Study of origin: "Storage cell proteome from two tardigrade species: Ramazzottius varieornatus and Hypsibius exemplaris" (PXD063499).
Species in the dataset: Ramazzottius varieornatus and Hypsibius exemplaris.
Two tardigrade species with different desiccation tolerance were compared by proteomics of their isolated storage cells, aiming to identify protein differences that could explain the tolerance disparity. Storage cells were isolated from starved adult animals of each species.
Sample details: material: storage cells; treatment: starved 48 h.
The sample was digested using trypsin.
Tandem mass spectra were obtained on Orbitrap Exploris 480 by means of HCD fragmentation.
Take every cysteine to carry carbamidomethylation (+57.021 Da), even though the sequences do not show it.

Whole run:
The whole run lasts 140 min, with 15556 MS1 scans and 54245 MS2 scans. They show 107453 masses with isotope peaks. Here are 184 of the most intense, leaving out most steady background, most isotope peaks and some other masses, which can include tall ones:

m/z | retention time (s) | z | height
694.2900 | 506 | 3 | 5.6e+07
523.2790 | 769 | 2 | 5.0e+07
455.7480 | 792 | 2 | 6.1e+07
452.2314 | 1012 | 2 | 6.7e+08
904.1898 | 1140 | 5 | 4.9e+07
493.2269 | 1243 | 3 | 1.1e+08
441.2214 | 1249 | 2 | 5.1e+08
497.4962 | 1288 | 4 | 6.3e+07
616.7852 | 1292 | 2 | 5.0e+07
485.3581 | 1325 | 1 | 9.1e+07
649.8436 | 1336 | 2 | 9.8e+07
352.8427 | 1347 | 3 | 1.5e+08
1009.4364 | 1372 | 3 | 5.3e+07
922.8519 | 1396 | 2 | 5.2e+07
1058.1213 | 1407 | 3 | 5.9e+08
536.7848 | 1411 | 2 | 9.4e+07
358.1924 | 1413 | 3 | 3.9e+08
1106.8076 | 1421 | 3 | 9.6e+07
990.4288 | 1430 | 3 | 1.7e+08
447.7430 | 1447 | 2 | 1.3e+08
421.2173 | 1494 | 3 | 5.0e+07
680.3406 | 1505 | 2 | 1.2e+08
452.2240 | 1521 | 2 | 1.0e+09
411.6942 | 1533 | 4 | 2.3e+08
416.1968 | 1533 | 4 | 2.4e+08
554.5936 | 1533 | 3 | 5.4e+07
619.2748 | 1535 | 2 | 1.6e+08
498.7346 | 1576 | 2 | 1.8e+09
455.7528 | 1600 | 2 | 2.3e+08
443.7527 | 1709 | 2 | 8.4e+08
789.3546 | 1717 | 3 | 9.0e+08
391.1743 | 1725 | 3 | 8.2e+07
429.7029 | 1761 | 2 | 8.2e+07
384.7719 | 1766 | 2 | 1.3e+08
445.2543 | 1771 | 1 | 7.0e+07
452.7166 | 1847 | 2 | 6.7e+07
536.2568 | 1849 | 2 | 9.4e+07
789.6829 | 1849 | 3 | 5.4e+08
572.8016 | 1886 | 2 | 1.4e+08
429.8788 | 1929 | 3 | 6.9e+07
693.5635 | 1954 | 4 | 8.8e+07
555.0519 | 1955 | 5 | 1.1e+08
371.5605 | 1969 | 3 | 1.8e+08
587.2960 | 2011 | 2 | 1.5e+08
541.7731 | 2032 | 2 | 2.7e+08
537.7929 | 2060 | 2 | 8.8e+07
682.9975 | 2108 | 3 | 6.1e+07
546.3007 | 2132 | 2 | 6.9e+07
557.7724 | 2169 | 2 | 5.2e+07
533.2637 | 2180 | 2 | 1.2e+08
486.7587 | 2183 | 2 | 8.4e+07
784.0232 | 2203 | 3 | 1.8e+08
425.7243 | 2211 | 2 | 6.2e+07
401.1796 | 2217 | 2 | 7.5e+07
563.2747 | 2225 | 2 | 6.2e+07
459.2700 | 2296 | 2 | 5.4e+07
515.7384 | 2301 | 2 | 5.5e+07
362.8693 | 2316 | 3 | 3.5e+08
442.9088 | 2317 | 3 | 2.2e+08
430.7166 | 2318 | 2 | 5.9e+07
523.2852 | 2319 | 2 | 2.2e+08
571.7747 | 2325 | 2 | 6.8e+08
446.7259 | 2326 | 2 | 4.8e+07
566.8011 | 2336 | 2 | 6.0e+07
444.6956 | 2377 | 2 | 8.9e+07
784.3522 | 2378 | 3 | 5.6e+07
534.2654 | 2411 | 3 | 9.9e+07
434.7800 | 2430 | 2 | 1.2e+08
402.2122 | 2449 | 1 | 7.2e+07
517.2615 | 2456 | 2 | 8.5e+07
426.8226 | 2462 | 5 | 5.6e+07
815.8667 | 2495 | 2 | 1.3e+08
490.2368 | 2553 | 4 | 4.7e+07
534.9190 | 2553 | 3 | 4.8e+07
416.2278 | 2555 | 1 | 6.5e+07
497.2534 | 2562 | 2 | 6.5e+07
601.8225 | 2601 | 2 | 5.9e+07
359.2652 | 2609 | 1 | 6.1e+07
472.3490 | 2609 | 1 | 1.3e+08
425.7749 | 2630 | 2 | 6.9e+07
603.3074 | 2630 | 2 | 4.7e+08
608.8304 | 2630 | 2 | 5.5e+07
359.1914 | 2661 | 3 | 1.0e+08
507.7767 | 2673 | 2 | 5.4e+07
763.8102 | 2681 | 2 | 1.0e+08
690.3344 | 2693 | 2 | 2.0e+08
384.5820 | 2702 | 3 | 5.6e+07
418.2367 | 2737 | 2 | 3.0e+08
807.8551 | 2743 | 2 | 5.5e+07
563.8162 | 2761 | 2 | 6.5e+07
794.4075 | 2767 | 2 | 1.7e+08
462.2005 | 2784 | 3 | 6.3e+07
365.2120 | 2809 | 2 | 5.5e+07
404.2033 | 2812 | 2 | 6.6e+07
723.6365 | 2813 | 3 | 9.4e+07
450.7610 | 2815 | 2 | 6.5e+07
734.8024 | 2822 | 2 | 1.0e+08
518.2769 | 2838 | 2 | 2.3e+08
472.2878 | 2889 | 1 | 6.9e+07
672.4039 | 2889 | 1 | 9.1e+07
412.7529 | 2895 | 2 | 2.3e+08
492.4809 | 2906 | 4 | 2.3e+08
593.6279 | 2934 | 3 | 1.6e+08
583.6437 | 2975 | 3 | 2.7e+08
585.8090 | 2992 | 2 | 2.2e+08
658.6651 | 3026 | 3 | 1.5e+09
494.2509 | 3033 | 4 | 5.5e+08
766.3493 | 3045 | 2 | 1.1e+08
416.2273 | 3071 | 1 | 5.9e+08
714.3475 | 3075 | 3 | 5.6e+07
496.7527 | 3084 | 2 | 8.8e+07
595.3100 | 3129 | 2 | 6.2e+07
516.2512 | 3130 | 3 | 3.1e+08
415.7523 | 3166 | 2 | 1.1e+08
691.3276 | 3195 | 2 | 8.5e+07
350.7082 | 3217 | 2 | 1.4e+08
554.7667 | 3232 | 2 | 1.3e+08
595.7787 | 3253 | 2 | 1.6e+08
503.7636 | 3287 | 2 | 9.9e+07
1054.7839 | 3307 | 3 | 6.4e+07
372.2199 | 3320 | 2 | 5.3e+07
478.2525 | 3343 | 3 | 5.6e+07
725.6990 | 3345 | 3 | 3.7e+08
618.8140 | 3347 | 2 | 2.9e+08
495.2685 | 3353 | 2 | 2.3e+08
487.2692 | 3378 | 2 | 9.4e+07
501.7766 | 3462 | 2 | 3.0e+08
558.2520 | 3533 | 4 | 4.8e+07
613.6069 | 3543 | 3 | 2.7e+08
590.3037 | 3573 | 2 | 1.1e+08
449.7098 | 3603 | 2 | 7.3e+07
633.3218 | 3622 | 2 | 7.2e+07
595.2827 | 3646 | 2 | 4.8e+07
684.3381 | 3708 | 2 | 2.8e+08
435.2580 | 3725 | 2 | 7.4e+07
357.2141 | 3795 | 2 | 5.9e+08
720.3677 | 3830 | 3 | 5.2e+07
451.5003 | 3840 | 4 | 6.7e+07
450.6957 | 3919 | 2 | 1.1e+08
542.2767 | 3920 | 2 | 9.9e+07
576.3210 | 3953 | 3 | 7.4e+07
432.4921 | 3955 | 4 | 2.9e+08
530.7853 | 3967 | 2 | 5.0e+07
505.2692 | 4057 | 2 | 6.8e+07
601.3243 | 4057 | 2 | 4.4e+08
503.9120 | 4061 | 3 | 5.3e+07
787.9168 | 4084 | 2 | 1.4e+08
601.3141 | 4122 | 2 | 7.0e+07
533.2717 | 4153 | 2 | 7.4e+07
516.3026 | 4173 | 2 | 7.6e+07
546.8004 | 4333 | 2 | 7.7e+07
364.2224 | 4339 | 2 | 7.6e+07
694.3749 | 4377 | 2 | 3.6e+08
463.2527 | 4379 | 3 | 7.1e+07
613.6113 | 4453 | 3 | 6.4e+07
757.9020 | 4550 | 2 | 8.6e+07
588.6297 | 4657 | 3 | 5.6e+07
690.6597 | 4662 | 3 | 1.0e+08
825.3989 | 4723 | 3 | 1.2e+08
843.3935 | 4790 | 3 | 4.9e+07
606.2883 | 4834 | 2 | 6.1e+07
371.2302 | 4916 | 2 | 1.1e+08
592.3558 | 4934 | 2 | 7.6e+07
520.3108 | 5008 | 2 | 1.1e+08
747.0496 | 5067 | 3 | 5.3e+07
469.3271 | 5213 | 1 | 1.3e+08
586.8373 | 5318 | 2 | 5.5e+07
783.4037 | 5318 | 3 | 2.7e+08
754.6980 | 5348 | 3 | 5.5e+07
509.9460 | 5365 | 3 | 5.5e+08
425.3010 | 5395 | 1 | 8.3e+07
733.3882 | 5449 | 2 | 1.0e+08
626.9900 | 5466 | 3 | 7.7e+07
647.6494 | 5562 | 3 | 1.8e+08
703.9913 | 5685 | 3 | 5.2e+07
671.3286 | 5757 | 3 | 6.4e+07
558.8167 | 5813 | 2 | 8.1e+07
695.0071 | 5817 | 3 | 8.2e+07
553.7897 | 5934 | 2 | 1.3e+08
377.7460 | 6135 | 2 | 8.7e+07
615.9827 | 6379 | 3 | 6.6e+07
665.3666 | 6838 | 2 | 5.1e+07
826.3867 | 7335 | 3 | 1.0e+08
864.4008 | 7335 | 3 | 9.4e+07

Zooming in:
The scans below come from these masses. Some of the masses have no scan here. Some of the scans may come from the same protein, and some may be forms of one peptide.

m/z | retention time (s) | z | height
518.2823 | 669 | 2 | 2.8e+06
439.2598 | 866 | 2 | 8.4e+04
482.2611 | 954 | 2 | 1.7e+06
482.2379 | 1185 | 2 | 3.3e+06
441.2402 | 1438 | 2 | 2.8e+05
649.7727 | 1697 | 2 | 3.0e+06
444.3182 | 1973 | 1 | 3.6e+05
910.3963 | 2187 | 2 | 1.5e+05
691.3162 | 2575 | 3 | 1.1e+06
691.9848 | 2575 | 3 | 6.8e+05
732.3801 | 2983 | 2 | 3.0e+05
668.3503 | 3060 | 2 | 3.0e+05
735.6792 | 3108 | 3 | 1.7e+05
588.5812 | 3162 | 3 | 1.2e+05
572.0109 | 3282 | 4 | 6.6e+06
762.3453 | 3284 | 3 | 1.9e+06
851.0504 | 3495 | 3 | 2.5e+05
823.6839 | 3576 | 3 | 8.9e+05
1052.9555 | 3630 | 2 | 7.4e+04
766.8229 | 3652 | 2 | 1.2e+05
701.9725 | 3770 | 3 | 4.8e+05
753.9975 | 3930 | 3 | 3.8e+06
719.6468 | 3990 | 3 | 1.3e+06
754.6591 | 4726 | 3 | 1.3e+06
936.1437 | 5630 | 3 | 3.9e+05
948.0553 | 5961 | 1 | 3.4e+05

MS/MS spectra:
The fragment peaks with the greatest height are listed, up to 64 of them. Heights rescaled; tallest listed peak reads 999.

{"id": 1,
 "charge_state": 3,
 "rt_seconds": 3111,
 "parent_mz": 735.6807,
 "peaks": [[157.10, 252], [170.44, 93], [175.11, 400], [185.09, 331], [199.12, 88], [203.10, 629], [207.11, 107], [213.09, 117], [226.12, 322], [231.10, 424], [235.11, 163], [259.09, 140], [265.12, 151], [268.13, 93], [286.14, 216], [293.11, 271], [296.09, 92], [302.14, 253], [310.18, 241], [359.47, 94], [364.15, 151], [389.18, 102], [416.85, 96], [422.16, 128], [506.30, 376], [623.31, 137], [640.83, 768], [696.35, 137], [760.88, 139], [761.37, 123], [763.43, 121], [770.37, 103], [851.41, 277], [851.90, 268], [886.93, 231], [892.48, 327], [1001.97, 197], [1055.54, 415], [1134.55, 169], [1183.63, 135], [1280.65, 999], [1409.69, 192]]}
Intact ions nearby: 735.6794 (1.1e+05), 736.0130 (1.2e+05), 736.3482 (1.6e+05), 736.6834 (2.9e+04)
Plausible peptides:
#1 TTTEAYEEPQYEEKPVYK, probability 0.99
Protein: Uncharacterized protein (RvY_08641-1, A0A1D1VB77)
Interpreted peaks: 175.11 a2, 185.09 b2-H2O, 203.10 b2, 207.11 AY-CO internal, 213.09 TE-H2O internal, 226.12 PQ internal, 231.10 TE internal, 235.11 AY internal, 259.09 EE internal, 265.12 YE-CO internal, 286.14 b3-H2O, 293.11 YE internal, 302.14 TEA internal, 310.18 y2, 364.15 EAY internal, 389.18 PQY internal, 422.16 YEE internal, 506.30 y4, 640.83 y10 2+, 696.35 y11-H2O 2+, 763.43 y6, 851.41 y13 2+, 886.93 y14 2+, 892.48 y7, 1001.97 y16 2+, 1055.54 y8, 1280.65 y10, 1409.69 y11

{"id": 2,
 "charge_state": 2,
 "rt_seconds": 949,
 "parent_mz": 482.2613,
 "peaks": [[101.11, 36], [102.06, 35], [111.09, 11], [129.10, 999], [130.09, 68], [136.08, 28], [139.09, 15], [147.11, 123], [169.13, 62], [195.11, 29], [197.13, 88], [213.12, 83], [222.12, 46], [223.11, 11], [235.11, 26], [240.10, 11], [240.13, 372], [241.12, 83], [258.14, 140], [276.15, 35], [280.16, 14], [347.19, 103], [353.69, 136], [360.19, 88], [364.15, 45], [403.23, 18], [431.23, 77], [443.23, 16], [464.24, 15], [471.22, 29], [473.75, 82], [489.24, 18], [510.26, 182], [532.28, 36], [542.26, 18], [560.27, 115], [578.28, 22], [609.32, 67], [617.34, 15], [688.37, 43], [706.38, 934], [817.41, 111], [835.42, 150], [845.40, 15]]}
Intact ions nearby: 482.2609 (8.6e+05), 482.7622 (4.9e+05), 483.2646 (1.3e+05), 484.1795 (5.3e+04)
Plausible peptides:
#1 KEPVYAEK, probability 0.99
Protein: Uncharacterized protein (RvY_08641-1, A0A1D1VB77)
Interpreted peaks: 101.11 a1, 102.06 imm(E), 129.10 y1-H2O, 130.09 y1-NH3, 136.08 imm(Y), 147.11 y1, 169.13 PV-CO internal, 197.13 PV internal, 235.11 YA internal, 240.13 b2-H2O, 241.12 b2-NH3, 258.14 b2, 276.15 y2, 347.19 y3, 353.69 y6 2+, 360.19 PVY internal, 364.15 YAE internal, 431.23 PVYA internal, 473.75 precursor-NH3 2+, 489.24 EPVY internal, 510.26 y4, 560.27 PVYAE internal, 609.32 y5, 617.34 b5, 688.37 b6, 706.38 y6, 817.41 b7, 835.42 y7

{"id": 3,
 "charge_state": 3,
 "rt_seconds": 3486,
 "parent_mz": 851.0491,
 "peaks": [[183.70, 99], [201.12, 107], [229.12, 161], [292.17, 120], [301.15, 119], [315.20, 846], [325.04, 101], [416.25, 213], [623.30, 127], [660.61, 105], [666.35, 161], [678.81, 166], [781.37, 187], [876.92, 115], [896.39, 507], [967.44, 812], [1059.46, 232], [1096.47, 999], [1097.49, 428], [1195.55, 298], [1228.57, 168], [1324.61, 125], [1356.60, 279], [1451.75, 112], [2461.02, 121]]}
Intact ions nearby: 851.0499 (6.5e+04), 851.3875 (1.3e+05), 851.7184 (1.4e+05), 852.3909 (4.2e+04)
Plausible peptides:
#1 YKETTYSEGPAEVEADDSYTPAK, probability 0.99
Protein: Uncharacterized protein (RvY_08641-1, A0A1D1VB77)
Interpreted peaks: 201.12 y2-NH3, 229.12 EV internal, 292.17 b2, 315.20 y3, 416.25 y4, 623.30 b5, 666.35 y6, 678.81 b12 2+, 781.37 y7, 896.39 y8, 967.44 y9, 1059.46 b9, 1096.47 y10, 1195.55 y11, 1324.61 y12, 1356.60 b12

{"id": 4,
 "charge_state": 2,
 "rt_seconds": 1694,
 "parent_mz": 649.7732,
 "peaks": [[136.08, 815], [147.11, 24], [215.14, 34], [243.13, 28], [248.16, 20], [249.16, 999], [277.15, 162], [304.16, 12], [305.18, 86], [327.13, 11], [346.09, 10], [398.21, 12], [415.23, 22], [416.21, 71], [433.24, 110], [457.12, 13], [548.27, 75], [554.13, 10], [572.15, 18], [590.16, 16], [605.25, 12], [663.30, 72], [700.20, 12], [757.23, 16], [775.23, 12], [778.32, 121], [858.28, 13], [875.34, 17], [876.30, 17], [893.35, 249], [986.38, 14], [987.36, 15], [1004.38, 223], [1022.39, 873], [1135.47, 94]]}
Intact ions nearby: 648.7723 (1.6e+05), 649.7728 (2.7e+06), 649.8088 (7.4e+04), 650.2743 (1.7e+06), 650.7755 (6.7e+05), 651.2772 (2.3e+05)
Plausible peptides:
#1 YIEDDDDQGTK, probability 0.99
Protein: Uncharacterized protein (RvY_08641-1, A0A1D1VB77)
Interpreted peaks: 136.08 imm(Y), 147.11 y1, 215.14 IE-CO internal, 243.13 IE internal, 248.16 y2, 249.16 a2, 277.15 b2, 305.18 y3, 346.09 DDD internal, 415.23 y4-H2O, 416.21 y4-NH3, 433.24 y4, 548.27 y5, 663.30 y6, 778.32 y7, 875.34 y8-H2O, 893.35 y8, 1004.38 y9-H2O, 1022.39 y9, 1135.47 y10

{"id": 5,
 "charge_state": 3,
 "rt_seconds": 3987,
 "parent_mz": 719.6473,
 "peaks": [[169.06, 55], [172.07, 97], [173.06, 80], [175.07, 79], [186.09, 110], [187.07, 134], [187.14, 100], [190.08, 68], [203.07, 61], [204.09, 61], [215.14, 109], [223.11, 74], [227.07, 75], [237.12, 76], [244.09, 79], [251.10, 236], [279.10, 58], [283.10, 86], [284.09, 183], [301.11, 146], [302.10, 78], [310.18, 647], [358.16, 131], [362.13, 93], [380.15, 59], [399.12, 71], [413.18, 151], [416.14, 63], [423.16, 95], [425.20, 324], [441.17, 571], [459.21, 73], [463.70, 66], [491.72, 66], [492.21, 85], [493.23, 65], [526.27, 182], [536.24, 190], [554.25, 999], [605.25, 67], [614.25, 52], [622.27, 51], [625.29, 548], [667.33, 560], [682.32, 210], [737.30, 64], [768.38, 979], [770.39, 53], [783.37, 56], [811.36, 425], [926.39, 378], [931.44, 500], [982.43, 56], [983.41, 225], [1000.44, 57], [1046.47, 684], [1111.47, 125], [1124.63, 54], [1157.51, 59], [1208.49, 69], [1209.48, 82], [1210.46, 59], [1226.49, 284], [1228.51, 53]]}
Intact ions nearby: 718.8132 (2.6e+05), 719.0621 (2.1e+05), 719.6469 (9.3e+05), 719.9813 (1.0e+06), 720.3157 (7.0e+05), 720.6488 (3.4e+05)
Plausible peptides:
#1 N(+0.98)STHIAGEDGQDYTIEDYK, probability 0.98
Protein: Uncharacterized protein (RvY_08641-1, A0A1D1VB77)
Interpreted peaks: 169.06 GE-H2O internal, 173.06 DG internal, 175.07 a2, 186.09 GQ internal, 187.07 GE internal, 187.14 TI-CO internal, 203.07 b2, 215.14 TI internal, 244.09 QD internal, 251.10 DY-CO internal, 279.10 DY internal, 284.09 GED-H2O internal, 301.11 DGQ internal, 302.10 GED internal, 310.18 y2, 358.16 IED internal, 362.13 DYT-H2O internal, 380.15 DYT internal, 413.18 a4, 416.14 DGQD internal, 423.16 b4-H2O, 425.20 y3, 441.17 b4, 459.21 TIED internal, 463.70 b9 2+, 492.21 b10 2+, 493.23 DYTI internal, 536.24 y4-H2O, 625.29 b6, 667.33 y5, 682.32 b7, 768.38 y6, 783.37 a8, 811.36 b8, 926.39 b9, 931.44 y7, 983.41 b10, 1046.47 y8, 1111.47 b11, 1157.51 y9-NH3, 1209.48 b12-NH3, 1226.49 b12

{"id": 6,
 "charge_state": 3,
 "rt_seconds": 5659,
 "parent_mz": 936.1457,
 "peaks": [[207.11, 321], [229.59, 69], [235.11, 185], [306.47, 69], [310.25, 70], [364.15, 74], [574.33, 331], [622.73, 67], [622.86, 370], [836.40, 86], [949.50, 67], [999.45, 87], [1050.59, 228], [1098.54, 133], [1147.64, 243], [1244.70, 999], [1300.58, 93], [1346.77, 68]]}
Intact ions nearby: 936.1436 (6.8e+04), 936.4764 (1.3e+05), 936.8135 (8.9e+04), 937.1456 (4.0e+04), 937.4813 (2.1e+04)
Plausible peptides:
#1 AYETPAAYYQAAYVPPPVITIHQN(+0.98)K, probability 0.65
#2 AYETPAAYYQAAYVPPPVITIHQ(+0.98)NK, probability 0.20
The peaks do not settle the modification site.
Protein: Uncharacterized protein (RvY_08641-1, A0A1D1VB77)
Interpreted peaks (first sequence): 207.11 a2, 235.11 b2, 364.15 b3, 574.33 y10 2+, 622.86 y11 2+, 1050.59 y9, 1147.64 y10, 1244.70 y11, 1300.58 b12

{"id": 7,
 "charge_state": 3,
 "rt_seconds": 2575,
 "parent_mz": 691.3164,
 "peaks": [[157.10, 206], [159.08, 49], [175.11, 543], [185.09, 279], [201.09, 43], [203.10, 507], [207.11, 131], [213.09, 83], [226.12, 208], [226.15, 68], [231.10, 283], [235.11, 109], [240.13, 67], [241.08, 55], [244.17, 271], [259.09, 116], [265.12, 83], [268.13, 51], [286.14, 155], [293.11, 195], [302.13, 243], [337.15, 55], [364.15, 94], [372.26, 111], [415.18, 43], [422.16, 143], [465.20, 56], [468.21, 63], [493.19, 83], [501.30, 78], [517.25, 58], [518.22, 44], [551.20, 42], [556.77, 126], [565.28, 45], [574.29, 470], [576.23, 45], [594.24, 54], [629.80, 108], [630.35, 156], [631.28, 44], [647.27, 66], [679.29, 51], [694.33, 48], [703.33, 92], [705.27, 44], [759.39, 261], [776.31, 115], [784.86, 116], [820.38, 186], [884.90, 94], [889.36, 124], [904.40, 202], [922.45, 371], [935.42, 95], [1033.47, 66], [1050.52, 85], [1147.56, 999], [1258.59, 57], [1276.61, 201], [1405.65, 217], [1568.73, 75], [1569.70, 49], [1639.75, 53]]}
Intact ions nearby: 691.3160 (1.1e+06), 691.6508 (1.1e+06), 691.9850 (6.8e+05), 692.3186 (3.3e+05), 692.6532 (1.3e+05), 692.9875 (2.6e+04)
Plausible peptides:
#1 TTTEAYEEPQYEEEKPK, probability 0.99
Protein: Uncharacterized protein (RvY_08641-1, A0A1D1VB77)
Interpreted peaks: 175.11 a2, 185.09 b2-H2O, 201.09 EA internal, 203.10 b2, 207.11 AY-CO internal, 213.09 TE-H2O internal, 226.12 PQ internal, 226.15 y2-H2O, 231.10 TE internal, 235.11 AY internal, 241.08 EE-H2O internal, 244.17 y2, 259.09 EE internal, 265.12 YE-CO internal, 286.14 b3-H2O, 293.11 YE internal, 302.13 TEA internal, 364.15 EAY internal, 372.26 y3, 415.18 b4-H2O, 422.16 YEE internal, 465.20 TEAY internal, 493.19 EAYE internal, 501.30 y4, 517.25 y8-NH3 2+, 518.22 EPQY internal, 551.20 YEEE internal, 565.28 y9-H2O 2+, 574.29 y9 2+, 629.80 y10-H2O 2+, 630.35 y5, 647.27 PQYEE internal, 694.33 y11-H2O 2+, 703.33 y11 2+, 759.39 y6, 776.31 PQYEEE internal, 784.86 y12 2+, 820.38 y13 2+, 884.90 y14 2+, 922.45 y7, 935.42 y15 2+, 1050.52 y8, 1147.56 y9, 1258.59 y10-H2O, 1276.61 y10, 1405.65 y11, 1568.73 y12, 1639.75 y13

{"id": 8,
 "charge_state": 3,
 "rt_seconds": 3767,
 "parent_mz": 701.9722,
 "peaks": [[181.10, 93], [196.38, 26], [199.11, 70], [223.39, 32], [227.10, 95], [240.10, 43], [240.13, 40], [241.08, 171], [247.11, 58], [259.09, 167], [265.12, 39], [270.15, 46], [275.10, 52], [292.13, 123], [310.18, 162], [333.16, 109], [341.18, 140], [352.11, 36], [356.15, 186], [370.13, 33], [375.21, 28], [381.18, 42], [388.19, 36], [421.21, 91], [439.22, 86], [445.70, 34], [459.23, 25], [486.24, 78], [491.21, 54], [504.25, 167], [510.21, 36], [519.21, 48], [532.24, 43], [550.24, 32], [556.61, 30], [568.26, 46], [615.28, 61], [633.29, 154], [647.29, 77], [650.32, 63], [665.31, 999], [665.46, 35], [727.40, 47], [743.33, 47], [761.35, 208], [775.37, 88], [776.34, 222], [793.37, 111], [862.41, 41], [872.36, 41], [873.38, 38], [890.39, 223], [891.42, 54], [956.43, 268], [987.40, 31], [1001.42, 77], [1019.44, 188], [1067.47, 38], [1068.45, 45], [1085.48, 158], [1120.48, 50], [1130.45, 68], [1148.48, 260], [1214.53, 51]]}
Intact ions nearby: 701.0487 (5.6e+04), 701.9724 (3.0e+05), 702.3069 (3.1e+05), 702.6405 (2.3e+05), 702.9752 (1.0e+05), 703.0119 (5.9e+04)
Plausible peptides:
#1 TPAAYEQEEEYQPEEYK, probability 0.85
#2 PTAAYEQEEEYQPEEYK, probability 0.15
The order of two neighbouring residues is in doubt.
Protein: Uncharacterized protein (RvY_08641-1, A0A1D1VB77)
Interpreted peaks (first sequence): 181.10 b2-H2O, 199.11 b2, 227.10 PE internal, 240.13 PAA internal, 241.08 EE-H2O internal, 259.09 EE internal, 270.15 b3, 292.13 YQ internal, 310.18 y2, 333.16 y5 2+, 341.18 b4, 356.15 PEE internal, 388.19 y6-H2O 2+, 421.21 y3-H2O, 439.22 y3, 486.24 b5-H2O, 504.25 b5, 519.21 PEEY internal, 532.24 PAAYE internal, 568.26 y4, 615.28 b6-H2O, 633.29 b6, 665.31 y5, 743.33 b7-H2O, 761.35 b7, 775.37 y6-H2O, 776.34 y6-NH3, 793.37 y6, 890.39 b8, 956.43 y7, 1001.42 b9-H2O, 1019.44 b9, 1067.47 y8-H2O, 1068.45 y8-NH3, 1085.48 y8, 1120.48 a10, 1130.45 b10-H2O, 1148.48 b10, 1214.53 y9

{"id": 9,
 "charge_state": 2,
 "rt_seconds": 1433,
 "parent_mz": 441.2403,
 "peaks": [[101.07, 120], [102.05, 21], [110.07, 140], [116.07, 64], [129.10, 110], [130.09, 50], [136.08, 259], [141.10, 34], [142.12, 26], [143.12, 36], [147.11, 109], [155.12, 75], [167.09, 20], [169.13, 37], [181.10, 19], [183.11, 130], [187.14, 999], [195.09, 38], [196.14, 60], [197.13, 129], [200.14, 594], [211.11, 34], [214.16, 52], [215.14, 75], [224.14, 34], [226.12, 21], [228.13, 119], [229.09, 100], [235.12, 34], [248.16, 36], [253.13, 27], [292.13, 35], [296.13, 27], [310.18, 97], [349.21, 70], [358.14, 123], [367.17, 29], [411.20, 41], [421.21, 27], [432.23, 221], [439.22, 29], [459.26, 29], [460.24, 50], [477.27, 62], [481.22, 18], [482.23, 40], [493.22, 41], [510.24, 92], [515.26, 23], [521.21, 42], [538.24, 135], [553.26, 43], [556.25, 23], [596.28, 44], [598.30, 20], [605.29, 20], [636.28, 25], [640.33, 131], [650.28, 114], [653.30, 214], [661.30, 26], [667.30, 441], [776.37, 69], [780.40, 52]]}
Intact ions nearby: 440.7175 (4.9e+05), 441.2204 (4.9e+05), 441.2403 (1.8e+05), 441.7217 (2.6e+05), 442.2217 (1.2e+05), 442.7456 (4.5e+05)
Plausible peptides:
#1 QLYQTTK, probability 0.90
Protein: Uncharacterized protein (RvY_08641-1, A0A1D1VB77)
Interpreted peaks: 101.07 a1, 129.10 y1-H2O, 130.09 y1-NH3, 136.08 imm(Y), 147.11 y1, 214.16 a2, 224.14 b2-H2O, 248.16 y2, 349.21 y3, 432.23 precursor-H2O 2+, 459.26 y4-H2O, 460.24 y4-NH3, 477.27 y4, 515.26 b4-H2O, 640.33 y5

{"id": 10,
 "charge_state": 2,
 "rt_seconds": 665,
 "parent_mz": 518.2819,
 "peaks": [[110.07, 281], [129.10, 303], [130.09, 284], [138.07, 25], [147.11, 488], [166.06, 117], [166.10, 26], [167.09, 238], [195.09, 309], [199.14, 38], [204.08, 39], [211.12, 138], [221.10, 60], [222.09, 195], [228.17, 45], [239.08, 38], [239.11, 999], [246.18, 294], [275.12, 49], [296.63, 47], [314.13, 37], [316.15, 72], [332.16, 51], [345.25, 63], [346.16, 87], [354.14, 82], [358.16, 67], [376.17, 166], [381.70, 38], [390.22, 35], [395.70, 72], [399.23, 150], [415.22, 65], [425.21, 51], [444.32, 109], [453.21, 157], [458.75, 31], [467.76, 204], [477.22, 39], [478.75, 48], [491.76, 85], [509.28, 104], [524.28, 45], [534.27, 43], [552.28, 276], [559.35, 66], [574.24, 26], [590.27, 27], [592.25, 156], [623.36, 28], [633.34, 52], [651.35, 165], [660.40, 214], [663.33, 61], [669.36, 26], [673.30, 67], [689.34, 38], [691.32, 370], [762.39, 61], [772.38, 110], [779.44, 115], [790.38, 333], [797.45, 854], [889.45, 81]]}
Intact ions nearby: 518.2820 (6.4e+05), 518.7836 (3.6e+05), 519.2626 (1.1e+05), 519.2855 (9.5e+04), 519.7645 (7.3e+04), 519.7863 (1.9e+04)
Plausible peptides:
#1 THHTDVVVK, probability 0.99
Protein: Uncharacterized protein (RvY_08641-1, A0A1D1VB77)
Interpreted peaks: 110.07 imm(H), 129.10 y1-H2O, 130.09 y1-NH3, 147.11 y1, 199.14 VV internal, 211.12 a2, 221.10 b2-H2O, 228.17 y2-H2O, 239.11 b2, 246.18 y2, 275.12 HH internal, 296.63 b5 2+, 316.15 TDV internal, 345.25 y3, 346.16 b6 2+, 354.14 HTD internal, 358.16 b3-H2O, 376.17 b3, 390.22 y7-H2O 2+, 395.70 b7 2+, 399.23 y7 2+, 415.22 TDVV internal, 444.32 y4, 453.21 HTDV internal, 458.75 y8-H2O 2+, 467.76 y8 2+, 477.22 b4, 509.28 precursor-H2O 2+, 559.35 y5, 574.24 b5-H2O, 592.25 b5, 660.40 y6, 663.33 a6, 673.30 b6-H2O, 691.32 b6, 762.39 a7, 772.38 b7-H2O, 779.44 y7-H2O, 790.38 b7, 797.45 y7, 889.45 b8

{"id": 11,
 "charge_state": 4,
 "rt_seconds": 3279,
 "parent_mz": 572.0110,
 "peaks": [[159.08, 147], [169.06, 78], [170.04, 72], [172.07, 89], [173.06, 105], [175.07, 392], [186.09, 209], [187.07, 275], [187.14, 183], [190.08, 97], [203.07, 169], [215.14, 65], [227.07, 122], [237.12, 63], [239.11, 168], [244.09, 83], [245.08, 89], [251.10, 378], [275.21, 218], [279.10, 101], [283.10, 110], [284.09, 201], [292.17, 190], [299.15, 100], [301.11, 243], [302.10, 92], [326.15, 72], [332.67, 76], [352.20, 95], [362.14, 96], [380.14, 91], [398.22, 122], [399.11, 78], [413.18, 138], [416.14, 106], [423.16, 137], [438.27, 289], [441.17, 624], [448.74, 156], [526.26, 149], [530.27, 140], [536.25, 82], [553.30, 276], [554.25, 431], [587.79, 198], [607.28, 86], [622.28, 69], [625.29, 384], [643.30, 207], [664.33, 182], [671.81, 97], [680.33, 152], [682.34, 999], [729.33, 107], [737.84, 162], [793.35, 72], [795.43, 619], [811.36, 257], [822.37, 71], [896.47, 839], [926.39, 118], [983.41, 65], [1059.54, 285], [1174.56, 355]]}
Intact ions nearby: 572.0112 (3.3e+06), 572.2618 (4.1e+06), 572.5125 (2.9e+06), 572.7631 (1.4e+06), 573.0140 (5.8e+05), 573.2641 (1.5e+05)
Relative to scan 5, this peptide measures about 128.09 Da heavier. Recurring here: that scan's b2, b4, b6, b8, b9 and b10. Moved by the same mass: scan 5's y2 to 438.27 (y3 here), y3 to 553.30 (y4 here), y5 to 795.43 (y6 here), y6 to 896.47 (y7 here), y7 to 1059.54 (y8 here).
Plausible peptides:
#1 N(+0.98)STHIAGEDGQDYTIEDYKK, probability 0.98
Protein: Uncharacterized protein (RvY_08641-1, A0A1D1VB77)
Interpreted peaks: 159.08 GE-CO internal, 169.06 GE-H2O internal, 173.06 DG internal, 175.07 a2, 186.09 GQ internal, 187.07 GE internal, 187.14 TI-CO internal, 203.07 b2, 215.14 TI internal, 227.07 ED-H2O internal, 239.11 TH internal, 244.09 QD internal, 245.08 ED internal, 251.10 DY-CO internal, 275.21 y2, 279.10 DY internal, 284.09 GED-H2O internal, 292.17 YK internal, 301.11 DGQ internal, 302.10 GED internal, 326.15 STH internal, 332.67 y5-H2O 2+, 352.20 THI internal, 362.14 DYT-H2O internal, 380.14 DYT internal, 398.22 y6 2+, 413.18 a4, 416.14 DGQD internal, 423.16 b4-H2O, 438.27 y3, 441.17 b4, 448.74 y7 2+, 526.26 a5, 530.27 y8 2+, 536.25 b5-H2O, 553.30 y4, 554.25 b5, 587.79 y9 2+, 607.28 b6-H2O, 625.29 b6, 643.30 y10-NH3 2+, 664.33 y5-H2O, 671.81 y11-NH3 2+, 680.33 y11 2+, 682.34 y5, 729.33 y12-NH3 2+, 737.84 y12 2+, 793.35 b8-H2O, 795.43 y6, 811.36 b8, 896.47 y7, 926.39 b9, 983.41 b10, 1059.54 y8, 1174.56 y9

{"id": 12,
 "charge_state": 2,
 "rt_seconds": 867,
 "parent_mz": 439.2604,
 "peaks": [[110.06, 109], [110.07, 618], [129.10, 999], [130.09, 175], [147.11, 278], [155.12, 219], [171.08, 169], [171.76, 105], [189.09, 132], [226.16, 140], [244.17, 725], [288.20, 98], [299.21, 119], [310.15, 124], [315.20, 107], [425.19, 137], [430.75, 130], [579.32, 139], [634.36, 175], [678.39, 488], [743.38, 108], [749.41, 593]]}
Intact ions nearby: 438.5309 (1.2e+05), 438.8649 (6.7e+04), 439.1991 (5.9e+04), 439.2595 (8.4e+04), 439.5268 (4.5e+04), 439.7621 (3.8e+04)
Plausible peptides:
#1 KAVTYAPK, probability 0.99
Protein: Uncharacterized protein (RvY_08641-1, A0A1D1VB77)
Interpreted peaks: 129.10 y1-H2O, 130.09 y1-NH3, 147.11 y1, 226.16 y2-H2O, 244.17 y2, 299.21 b3, 315.20 y3, 430.75 precursor-NH3 2+, 579.32 y5, 634.36 b6, 678.39 y6, 749.41 y7

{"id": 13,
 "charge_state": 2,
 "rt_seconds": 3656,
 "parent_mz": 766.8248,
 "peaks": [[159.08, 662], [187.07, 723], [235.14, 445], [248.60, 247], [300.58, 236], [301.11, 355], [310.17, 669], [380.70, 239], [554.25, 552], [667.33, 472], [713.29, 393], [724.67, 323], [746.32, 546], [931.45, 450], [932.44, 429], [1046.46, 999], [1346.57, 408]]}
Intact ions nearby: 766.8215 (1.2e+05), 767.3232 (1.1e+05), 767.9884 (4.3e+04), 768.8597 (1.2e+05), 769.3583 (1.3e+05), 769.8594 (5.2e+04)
Compared with scan 5, the neutral mass is about 624.29 Da lighter. Shared peaks include scan 5's y2, y5, y7 and y8. Shifted by that mass: scan 5's b8 to 187.07 (b2 here).
Plausible peptides:
#1 GEDGQDYTIEDYK, probability 0.99
Protein: Uncharacterized protein (RvY_08641-1, A0A1D1VB77)
Interpreted peaks: 159.08 a2, 187.07 b2, 310.17 y2, 554.25 y4, 667.33 y5, 931.45 y7, 1046.46 y8, 1346.57 y11

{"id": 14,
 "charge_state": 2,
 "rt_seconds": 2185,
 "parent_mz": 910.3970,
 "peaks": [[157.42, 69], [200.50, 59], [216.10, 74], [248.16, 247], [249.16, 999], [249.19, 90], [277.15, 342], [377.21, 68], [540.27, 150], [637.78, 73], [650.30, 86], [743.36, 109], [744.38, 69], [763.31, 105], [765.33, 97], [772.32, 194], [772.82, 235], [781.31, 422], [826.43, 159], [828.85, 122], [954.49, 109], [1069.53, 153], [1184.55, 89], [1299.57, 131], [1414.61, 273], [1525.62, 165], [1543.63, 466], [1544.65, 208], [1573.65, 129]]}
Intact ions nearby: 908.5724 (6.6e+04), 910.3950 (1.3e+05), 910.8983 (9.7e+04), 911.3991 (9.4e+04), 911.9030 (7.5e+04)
Relative to scan 4, the neutral mass is about 521.25 Da heavier. Recurring here: that scan's b2 and y2. Shifted by that mass: that scan's y3 to 826.43 (y7 here), y4 to 954.49 (y8 here), y5 to 1069.53 (y9 here), y6 to 1184.55 (y10 here), y7 to 1299.57 (y11 here).
Plausible peptides:
#1 YIEDDDDQGTKYETK, probability 0.99
Protein: Uncharacterized protein (RvY_08641-1, A0A1D1VB77)
Interpreted peaks: 248.16 y2, 249.16 a2, 277.15 b2, 377.21 y3, 540.27 y4, 650.30 y11 2+, 763.31 y13-H2O 2+, 772.32 y13 2+, 772.82 y13 2+ M+1, 826.43 y7, 954.49 y8, 1069.53 y9, 1184.55 y10, 1299.57 y11, 1414.61 y12, 1525.62 y13-H2O, 1543.63 y13

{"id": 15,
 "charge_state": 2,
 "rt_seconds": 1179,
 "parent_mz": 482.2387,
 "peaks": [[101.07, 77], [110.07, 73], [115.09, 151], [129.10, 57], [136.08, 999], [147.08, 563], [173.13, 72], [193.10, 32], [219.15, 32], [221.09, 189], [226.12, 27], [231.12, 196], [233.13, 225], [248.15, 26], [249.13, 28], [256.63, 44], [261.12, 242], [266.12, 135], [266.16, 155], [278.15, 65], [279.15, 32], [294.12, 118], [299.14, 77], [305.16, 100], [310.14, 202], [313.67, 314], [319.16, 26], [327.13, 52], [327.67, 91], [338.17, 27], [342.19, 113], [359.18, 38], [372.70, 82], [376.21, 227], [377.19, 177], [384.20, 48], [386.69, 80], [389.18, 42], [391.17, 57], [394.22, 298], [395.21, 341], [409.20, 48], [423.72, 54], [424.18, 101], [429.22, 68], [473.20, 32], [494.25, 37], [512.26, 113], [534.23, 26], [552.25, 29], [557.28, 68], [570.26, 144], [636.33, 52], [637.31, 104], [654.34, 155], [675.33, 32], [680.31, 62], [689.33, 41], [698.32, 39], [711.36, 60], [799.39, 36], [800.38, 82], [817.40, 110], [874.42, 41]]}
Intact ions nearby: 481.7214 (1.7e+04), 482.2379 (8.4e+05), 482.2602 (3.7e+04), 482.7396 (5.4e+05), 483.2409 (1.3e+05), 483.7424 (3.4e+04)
Plausible peptides:
#1 KHQPYYGA, probability 0.99
Protein: Uncharacterized protein (RvY_08641-1, A0A1D1VB77)
Interpreted peaks: 101.07 imm(Q), 110.07 imm(H), 136.08 imm(Y), 147.08 y2, 193.10 YG-CO internal, 221.09 YG internal, 226.12 QP internal, 233.13 PY-CO internal, 248.15 b2-H2O, 249.13 b2-NH3, 261.12 PY internal, 266.12 HQ internal, 266.16 b2, 299.14 YY-CO internal, 310.14 y3, 319.16 b5-NH3 2+, 327.13 YY internal, 327.67 b5 2+, 376.21 b3-H2O, 377.19 b3-NH3, 389.18 QPY internal, 394.22 b3, 409.20 b6 2+, 473.20 y4, 552.25 QPYY internal, 570.26 y5, 636.33 b5-H2O, 637.31 b5-NH3, 654.34 b5, 698.32 y6, 799.39 b6-H2O, 800.38 b6-NH3, 817.40 b6, 874.42 b7

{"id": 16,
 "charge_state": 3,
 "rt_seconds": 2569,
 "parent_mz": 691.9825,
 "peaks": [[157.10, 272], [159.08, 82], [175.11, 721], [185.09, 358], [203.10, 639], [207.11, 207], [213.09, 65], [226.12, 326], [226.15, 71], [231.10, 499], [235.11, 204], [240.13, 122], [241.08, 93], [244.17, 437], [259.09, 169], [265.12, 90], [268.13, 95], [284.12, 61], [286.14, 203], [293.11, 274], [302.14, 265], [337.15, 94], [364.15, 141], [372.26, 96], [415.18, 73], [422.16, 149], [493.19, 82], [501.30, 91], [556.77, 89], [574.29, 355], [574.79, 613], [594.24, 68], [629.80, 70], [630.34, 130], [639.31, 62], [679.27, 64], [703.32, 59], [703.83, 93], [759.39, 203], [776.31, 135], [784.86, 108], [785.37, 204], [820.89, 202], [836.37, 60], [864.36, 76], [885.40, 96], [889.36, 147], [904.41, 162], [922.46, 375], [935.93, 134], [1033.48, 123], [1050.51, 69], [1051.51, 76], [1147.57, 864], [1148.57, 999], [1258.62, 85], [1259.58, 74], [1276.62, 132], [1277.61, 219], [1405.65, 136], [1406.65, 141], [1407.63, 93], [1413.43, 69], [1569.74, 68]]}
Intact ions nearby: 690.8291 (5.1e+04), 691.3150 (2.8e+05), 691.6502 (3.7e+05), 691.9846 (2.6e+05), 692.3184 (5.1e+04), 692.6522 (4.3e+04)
Plausible peptides:
#1 TTTEAYEEPQYEEEKPK picked at isotope +2, probability 0.99
Protein: Uncharacterized protein (RvY_08641-1, A0A1D1VB77)
Interpreted peaks: 175.11 a2, 185.09 b2-H2O, 203.10 b2, 207.11 AY-CO internal, 213.09 TE-H2O internal, 226.12 PQ internal, 226.15 y2-H2O, 231.10 TE internal, 235.11 AY internal, 241.08 EE-H2O internal, 244.17 y2, 259.09 EE internal, 265.12 YE-CO internal, 284.12 TEA-H2O internal, 286.14 b3-H2O, 293.11 YE internal, 302.14 TEA internal, 364.15 EAY internal, 372.26 y3, 415.18 b4-H2O, 422.16 YEE internal, 493.19 EAYE internal, 501.30 y4, 574.29 y9 2+, 574.79 y9 2+ M+1, 629.80 y10-H2O 2+, 630.34 y5, 759.39 y6, 776.31 PQYEEE internal, 784.86 y12 2+, 785.37 y12 2+ M+1, 922.46 y7, 1033.48 y8-NH3, 1050.51 y8, 1051.51 y8 M+1, 1147.57 y9, 1148.57 y9 M+1, 1259.58 y10-NH3, 1276.62 y10, 1405.65 y11, 1406.65 y11 M+1

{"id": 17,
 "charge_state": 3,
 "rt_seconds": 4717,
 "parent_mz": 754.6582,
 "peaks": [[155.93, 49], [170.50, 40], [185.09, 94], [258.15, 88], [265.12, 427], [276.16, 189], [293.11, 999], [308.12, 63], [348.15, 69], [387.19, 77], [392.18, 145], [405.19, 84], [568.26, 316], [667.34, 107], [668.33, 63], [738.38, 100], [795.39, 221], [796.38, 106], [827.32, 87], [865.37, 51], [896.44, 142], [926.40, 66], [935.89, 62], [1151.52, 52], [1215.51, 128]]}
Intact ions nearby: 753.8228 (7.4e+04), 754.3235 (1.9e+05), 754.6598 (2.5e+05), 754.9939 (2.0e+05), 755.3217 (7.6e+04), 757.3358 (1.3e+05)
Plausible peptides:
#1 YEVPSYGSYGN(+0.98)M(+15.99)TGAVYEEK picked at isotope +1, probability 0.90
Protein: Uncharacterized protein (RvY_08641-1, A0A1D1VB77)
Interpreted peaks: 185.09 PS internal, 258.15 y2-H2O, 265.12 a2, 276.16 y2, 293.11 b2, 348.15 PSY internal, 387.19 y3-H2O, 392.18 b3, 568.26 y4, 667.34 y5, 738.38 y6, 795.39 y7, 865.37 b8-H2O, 896.44 y8, 926.40 y17-H2O 2+, 1151.52 y11-CH4SO, 1215.51 y11

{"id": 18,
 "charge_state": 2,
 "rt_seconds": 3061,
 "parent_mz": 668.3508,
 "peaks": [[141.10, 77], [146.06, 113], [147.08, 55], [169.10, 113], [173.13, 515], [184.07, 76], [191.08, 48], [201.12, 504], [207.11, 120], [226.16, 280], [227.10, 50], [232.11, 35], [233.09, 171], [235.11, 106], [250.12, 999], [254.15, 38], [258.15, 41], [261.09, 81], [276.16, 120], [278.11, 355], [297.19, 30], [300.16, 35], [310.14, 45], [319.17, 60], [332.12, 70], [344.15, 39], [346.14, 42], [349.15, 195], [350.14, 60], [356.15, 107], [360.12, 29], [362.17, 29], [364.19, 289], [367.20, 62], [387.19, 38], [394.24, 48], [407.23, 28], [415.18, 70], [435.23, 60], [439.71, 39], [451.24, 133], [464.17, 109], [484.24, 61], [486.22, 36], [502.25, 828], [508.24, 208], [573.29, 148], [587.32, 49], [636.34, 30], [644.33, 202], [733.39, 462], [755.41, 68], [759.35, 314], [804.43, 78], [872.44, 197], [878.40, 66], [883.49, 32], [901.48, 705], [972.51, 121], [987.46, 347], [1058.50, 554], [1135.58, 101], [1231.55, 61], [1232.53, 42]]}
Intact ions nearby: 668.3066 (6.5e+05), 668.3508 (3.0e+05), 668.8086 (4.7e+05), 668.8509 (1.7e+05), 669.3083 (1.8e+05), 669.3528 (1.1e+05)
Plausible peptides:
#1 TVYAPAPKPTYGA, probability 0.99
Protein: Uncharacterized protein (RvY_08641-1, A0A1D1VB77)
Interpreted peaks: 147.08 y2, 173.13 a2, 201.12 b2, 297.19 APK internal, 310.14 y3, 362.17 PTY internal, 364.19 b3, 367.20 y7 2+, 394.24 PAPK internal, 407.23 a4, 435.23 b4, 451.24 y9 2+, 508.24 y5, 587.32 PKPTY internal, 636.34 y6, 733.39 y7, 804.43 y8, 901.48 y9, 972.51 y10, 1135.58 y11

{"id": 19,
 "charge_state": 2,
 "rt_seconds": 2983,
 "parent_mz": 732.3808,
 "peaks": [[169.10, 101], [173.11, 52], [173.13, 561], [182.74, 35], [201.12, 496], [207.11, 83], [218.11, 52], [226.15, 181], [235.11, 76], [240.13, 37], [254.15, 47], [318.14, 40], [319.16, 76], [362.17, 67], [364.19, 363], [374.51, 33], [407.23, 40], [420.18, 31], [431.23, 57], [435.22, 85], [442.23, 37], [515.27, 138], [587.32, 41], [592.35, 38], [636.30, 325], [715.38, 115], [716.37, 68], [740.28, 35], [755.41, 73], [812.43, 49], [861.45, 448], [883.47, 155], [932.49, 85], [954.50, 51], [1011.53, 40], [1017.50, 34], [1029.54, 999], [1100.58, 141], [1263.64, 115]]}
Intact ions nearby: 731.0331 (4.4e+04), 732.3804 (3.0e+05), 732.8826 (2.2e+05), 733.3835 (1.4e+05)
Compared with scan 18, this peptide measures about 128.06 Da heavier. Recurring here: that scan's b2, b3 and b4. Moved by the same mass, divided by the ion's charge: scan 18's y5 to 636.30 (y6 here), y7 to 861.45 (y8 here), y7 2+ to 431.23 (y8 2+ here), y8 to 932.49 (y9 here), y9 to 1029.54 (y10 here).
Plausible peptides:
#1 TVYAPAPKPTYGAQ, probability 0.99
Protein: Uncharacterized protein (RvY_08641-1, A0A1D1VB77)
Interpreted peaks: 169.10 AP internal, 173.13 a2, 201.12 b2, 207.11 YA-CO internal, 218.11 y2, 226.15 PK internal, 235.11 YA internal, 362.17 PTY internal, 364.19 b3, 407.23 a4, 431.23 y8 2+, 435.22 b4, 515.27 y10 2+, 587.32 PKPTY internal, 636.30 y6, 861.45 y8, 932.49 y9, 1011.53 y10-H2O, 1029.54 y10, 1100.58 y11, 1263.64 y12

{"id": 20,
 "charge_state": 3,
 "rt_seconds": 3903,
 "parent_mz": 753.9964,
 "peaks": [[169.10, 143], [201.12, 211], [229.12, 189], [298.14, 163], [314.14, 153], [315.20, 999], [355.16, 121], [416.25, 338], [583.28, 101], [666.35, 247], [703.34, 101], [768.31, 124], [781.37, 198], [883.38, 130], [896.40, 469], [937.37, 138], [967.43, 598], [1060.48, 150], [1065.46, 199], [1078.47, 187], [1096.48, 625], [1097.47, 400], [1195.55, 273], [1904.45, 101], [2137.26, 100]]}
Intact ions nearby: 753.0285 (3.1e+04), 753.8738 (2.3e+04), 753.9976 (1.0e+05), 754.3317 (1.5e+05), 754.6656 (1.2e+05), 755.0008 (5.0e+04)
Relative to scan 3, this peptide measures about 291.16 Da lighter. Shared peaks include scan 3's y3, y4, y6, y7, y8, y9, y10 and y11. Shifted by that mass: scan 3's b9 to 768.31 (b7 here), b12 to 1065.46 (b10 here).
Plausible peptides:
#1 ETTYSEGPAEVEADDSYTPAK, probability 0.99
Protein: Uncharacterized protein (RvY_08641-1, A0A1D1VB77)
Interpreted peaks: 169.10 PA internal, 201.12 y2-NH3, 229.12 EV internal, 298.14 PAE internal, 314.14 b3-H2O, 315.20 y3, 355.16 EGPA internal, 416.25 y4, 666.35 y6, 768.31 b7, 781.37 y7, 883.38 y17 2+, 896.40 y8, 967.43 y9, 1065.46 b10, 1078.47 y10-H2O, 1096.48 y10, 1195.55 y11

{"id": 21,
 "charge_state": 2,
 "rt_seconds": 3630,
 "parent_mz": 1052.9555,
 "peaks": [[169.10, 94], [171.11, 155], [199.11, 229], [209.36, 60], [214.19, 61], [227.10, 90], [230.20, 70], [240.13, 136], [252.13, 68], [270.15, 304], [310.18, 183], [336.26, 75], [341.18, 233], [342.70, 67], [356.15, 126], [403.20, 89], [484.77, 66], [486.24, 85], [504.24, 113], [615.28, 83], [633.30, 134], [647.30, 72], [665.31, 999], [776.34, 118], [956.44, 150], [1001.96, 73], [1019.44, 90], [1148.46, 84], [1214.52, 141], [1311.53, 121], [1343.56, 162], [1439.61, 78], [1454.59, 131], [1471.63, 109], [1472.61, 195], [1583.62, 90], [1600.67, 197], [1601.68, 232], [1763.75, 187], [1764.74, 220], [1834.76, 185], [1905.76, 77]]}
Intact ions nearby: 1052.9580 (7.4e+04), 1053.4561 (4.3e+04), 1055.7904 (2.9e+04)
Plausible peptides:
#1 TPAAYEQEEEYQPEEYK picked at isotope +1, probability 0.99
Protein: Uncharacterized protein (RvY_08641-1, A0A1D1VB77)
Interpreted peaks: 169.10 PA internal, 171.11 a2, 199.11 b2, 227.10 PE internal, 240.13 PAA internal, 252.13 b3-H2O, 270.15 b3, 310.18 y2, 341.18 b4, 356.15 PEE internal, 486.24 b5-H2O, 504.24 b5, 615.28 b6-H2O, 633.30 b6, 647.30 y5-H2O, 665.31 y5, 776.34 y6-NH3, 956.44 y7, 1019.44 b9, 1148.46 b10, 1214.52 y9, 1311.53 b11, 1343.56 y10, 1439.61 b12, 1454.59 y11-NH3, 1471.63 y11, 1583.62 y12-NH3, 1600.67 y12, 1763.75 y13, 1764.74 y13 M+1, 1834.76 y14

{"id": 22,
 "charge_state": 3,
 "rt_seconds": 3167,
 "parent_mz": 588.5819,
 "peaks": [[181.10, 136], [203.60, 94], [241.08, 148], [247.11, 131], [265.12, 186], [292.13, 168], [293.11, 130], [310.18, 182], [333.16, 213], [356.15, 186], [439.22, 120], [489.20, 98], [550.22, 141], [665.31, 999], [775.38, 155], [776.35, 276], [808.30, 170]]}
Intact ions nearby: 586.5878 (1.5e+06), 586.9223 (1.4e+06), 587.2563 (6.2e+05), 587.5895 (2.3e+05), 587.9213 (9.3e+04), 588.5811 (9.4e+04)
Relative to scan 8, this peptide measures about 340.17 Da lighter. Recurring here: scan 8's y2, y3, y5 and y5 2+. Shifted by that mass: that scan's b6 to 293.11 (b2 here), b8 to 550.22 (b4 here), b10 to 808.30 (b6 here).
Plausible peptides:
#1 YEQEEEYQPEEYK, probability 0.99
Protein: Uncharacterized protein (RvY_08641-1, A0A1D1VB77)
Interpreted peaks: 265.12 a2, 292.13 YQ internal, 293.11 b2, 310.18 y2, 333.16 y5 2+, 439.22 y3, 550.22 b4, 665.31 y5, 776.35 y6-NH3, 808.30 b6

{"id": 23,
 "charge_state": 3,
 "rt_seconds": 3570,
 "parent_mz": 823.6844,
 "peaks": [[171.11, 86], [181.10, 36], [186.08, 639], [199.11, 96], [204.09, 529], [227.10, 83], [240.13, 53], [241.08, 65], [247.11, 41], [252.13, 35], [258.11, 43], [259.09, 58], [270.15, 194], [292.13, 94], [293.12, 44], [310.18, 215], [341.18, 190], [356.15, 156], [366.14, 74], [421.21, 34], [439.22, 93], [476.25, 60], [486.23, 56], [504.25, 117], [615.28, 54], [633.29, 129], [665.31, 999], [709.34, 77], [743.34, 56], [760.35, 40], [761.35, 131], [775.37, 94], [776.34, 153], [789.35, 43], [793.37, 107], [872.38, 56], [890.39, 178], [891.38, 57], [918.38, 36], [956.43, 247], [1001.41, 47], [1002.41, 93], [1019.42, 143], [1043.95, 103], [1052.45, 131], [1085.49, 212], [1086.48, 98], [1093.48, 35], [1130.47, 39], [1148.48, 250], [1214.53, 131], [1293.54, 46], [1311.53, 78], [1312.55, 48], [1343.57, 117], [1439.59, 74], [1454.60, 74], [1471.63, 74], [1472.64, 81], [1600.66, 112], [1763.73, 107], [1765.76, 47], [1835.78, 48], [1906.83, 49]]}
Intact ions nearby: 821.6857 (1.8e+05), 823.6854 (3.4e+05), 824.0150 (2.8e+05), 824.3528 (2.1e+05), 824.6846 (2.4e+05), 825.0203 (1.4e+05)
Plausible peptides:
#1 T(+365.13)PAAYEQEEEYQPEEYK, probability 0.90
Protein: Uncharacterized protein (RvY_08641-1, A0A1D1VB77)
Interpreted peaks: 171.11 a2, 181.10 b2-H2O, 186.08 HexNAc-H2O oxonium, 199.11 b2, 204.09 HexNAc oxonium, 227.10 PE internal, 240.13 PAA internal, 241.08 EE-H2O internal, 252.13 b3-H2O, 258.11 EQ internal, 259.09 EE internal, 270.15 b3, 292.13 YQ internal, 293.12 YE internal, 310.18 y2, 341.18 b4, 356.15 PEE internal, 366.14 HexHexNAc oxonium, 421.21 y3-H2O, 439.22 y3, 476.25 a5, 486.23 b5-H2O, 504.25 b5, 615.28 b6-H2O, 633.29 b6, 665.31 y5, 743.34 b7-H2O, 761.35 b7, 775.37 y6-H2O, 776.34 y6-NH3, 793.37 y6, 872.38 b8-H2O, 890.39 b8, 956.43 y7, 1001.41 b9-H2O, 1002.41 b9-NH3, 1019.42 b9, 1052.45 Y0 2+, 1085.49 y8, 1130.47 b10-H2O, 1148.48 b10, 1214.53 y9, 1293.54 b11-H2O, 1311.53 b11, 1343.57 y10, 1439.59 b12, 1454.60 y11-NH3, 1471.63 y11, 1472.64 y11 M+1, 1600.66 y12, 1763.73 y13

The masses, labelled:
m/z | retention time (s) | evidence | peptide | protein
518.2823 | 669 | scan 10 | THHTDVVVK | Uncharacterized protein (A0A1D1VB77)
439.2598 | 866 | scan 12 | KAVTYAPK | Uncharacterized protein (A0A1D1VB77)
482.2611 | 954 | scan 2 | KEPVYAEK | Uncharacterized protein (A0A1D1VB77)
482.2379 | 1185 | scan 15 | KHQPYYGA | Uncharacterized protein (A0A1D1VB77)
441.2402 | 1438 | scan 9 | QLYQTTK | Uncharacterized protein (A0A1D1VB77)
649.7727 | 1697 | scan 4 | YIEDDDDQGTK | Uncharacterized protein (A0A1D1VB77)
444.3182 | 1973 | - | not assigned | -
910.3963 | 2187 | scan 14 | YIEDDDDQGTKYETK | Uncharacterized protein (A0A1D1VB77)
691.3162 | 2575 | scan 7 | TTTEAYEEPQYEEEKPK | Uncharacterized protein (A0A1D1VB77)
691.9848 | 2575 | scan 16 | TTTEAYEEPQYEEEKPK picked at isotope +2 | Uncharacterized protein (A0A1D1VB77)
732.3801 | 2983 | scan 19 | TVYAPAPKPTYGAQ | Uncharacterized protein (A0A1D1VB77)
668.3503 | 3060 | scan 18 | TVYAPAPKPTYGA | Uncharacterized protein (A0A1D1VB77)
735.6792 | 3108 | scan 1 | TTTEAYEEPQYEEKPVYK | Uncharacterized protein (A0A1D1VB77)
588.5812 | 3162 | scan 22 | YEQEEEYQPEEYK | Uncharacterized protein (A0A1D1VB77)
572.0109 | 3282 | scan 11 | N(+0.98)STHIAGEDGQDYTIEDYKK | Uncharacterized protein (A0A1D1VB77)
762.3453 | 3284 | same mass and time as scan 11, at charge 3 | N(+0.98)STHIAGEDGQDYTIEDYKK | Uncharacterized protein (A0A1D1VB77)
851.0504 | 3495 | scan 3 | YKETTYSEGPAEVEADDSYTPAK | Uncharacterized protein (A0A1D1VB77)
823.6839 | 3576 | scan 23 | T(+365.13)PAAYEQEEEYQPEEYK | Uncharacterized protein (A0A1D1VB77)
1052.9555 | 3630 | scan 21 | TPAAYEQEEEYQPEEYK picked at isotope +1 | Uncharacterized protein (A0A1D1VB77)
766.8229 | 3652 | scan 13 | GEDGQDYTIEDYK | Uncharacterized protein (A0A1D1VB77)
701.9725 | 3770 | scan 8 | TPAAYEQEEEYQPEEYK | Uncharacterized protein (A0A1D1VB77)
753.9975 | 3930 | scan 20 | ETTYSEGPAEVEADDSYTPAK | Uncharacterized protein (A0A1D1VB77)
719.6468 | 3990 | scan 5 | N(+0.98)STHIAGEDGQDYTIEDYK | Uncharacterized protein (A0A1D1VB77)
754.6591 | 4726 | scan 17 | YEVPSYGSYGN(+0.98)M(+15.99)TGAVYEEK picked at isotope +1 | Uncharacterized protein (A0A1D1VB77)
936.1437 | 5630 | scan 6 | AYETPAAYYQAAYVPPPVITIHQN(+0.98)K (site uncertain) | Uncharacterized protein (A0A1D1VB77)
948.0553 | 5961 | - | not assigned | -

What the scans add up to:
- Scans 1, 2, 3, 4, 5, 6, 7, 8, 9, 10, 11, 12, 13, 14, 15, 16, 17, 18, 19, 20, 21, 22 and 23: 20 peptides of Uncharacterized protein (RvY_08641-1, A0A1D1VB77). These scans cover residues 34-53, 63-85, 90-103, 113-127, 145-161, 169-176, 266-282, 327-344, 383-417, 425-458 and 463-470 of its 470 residues.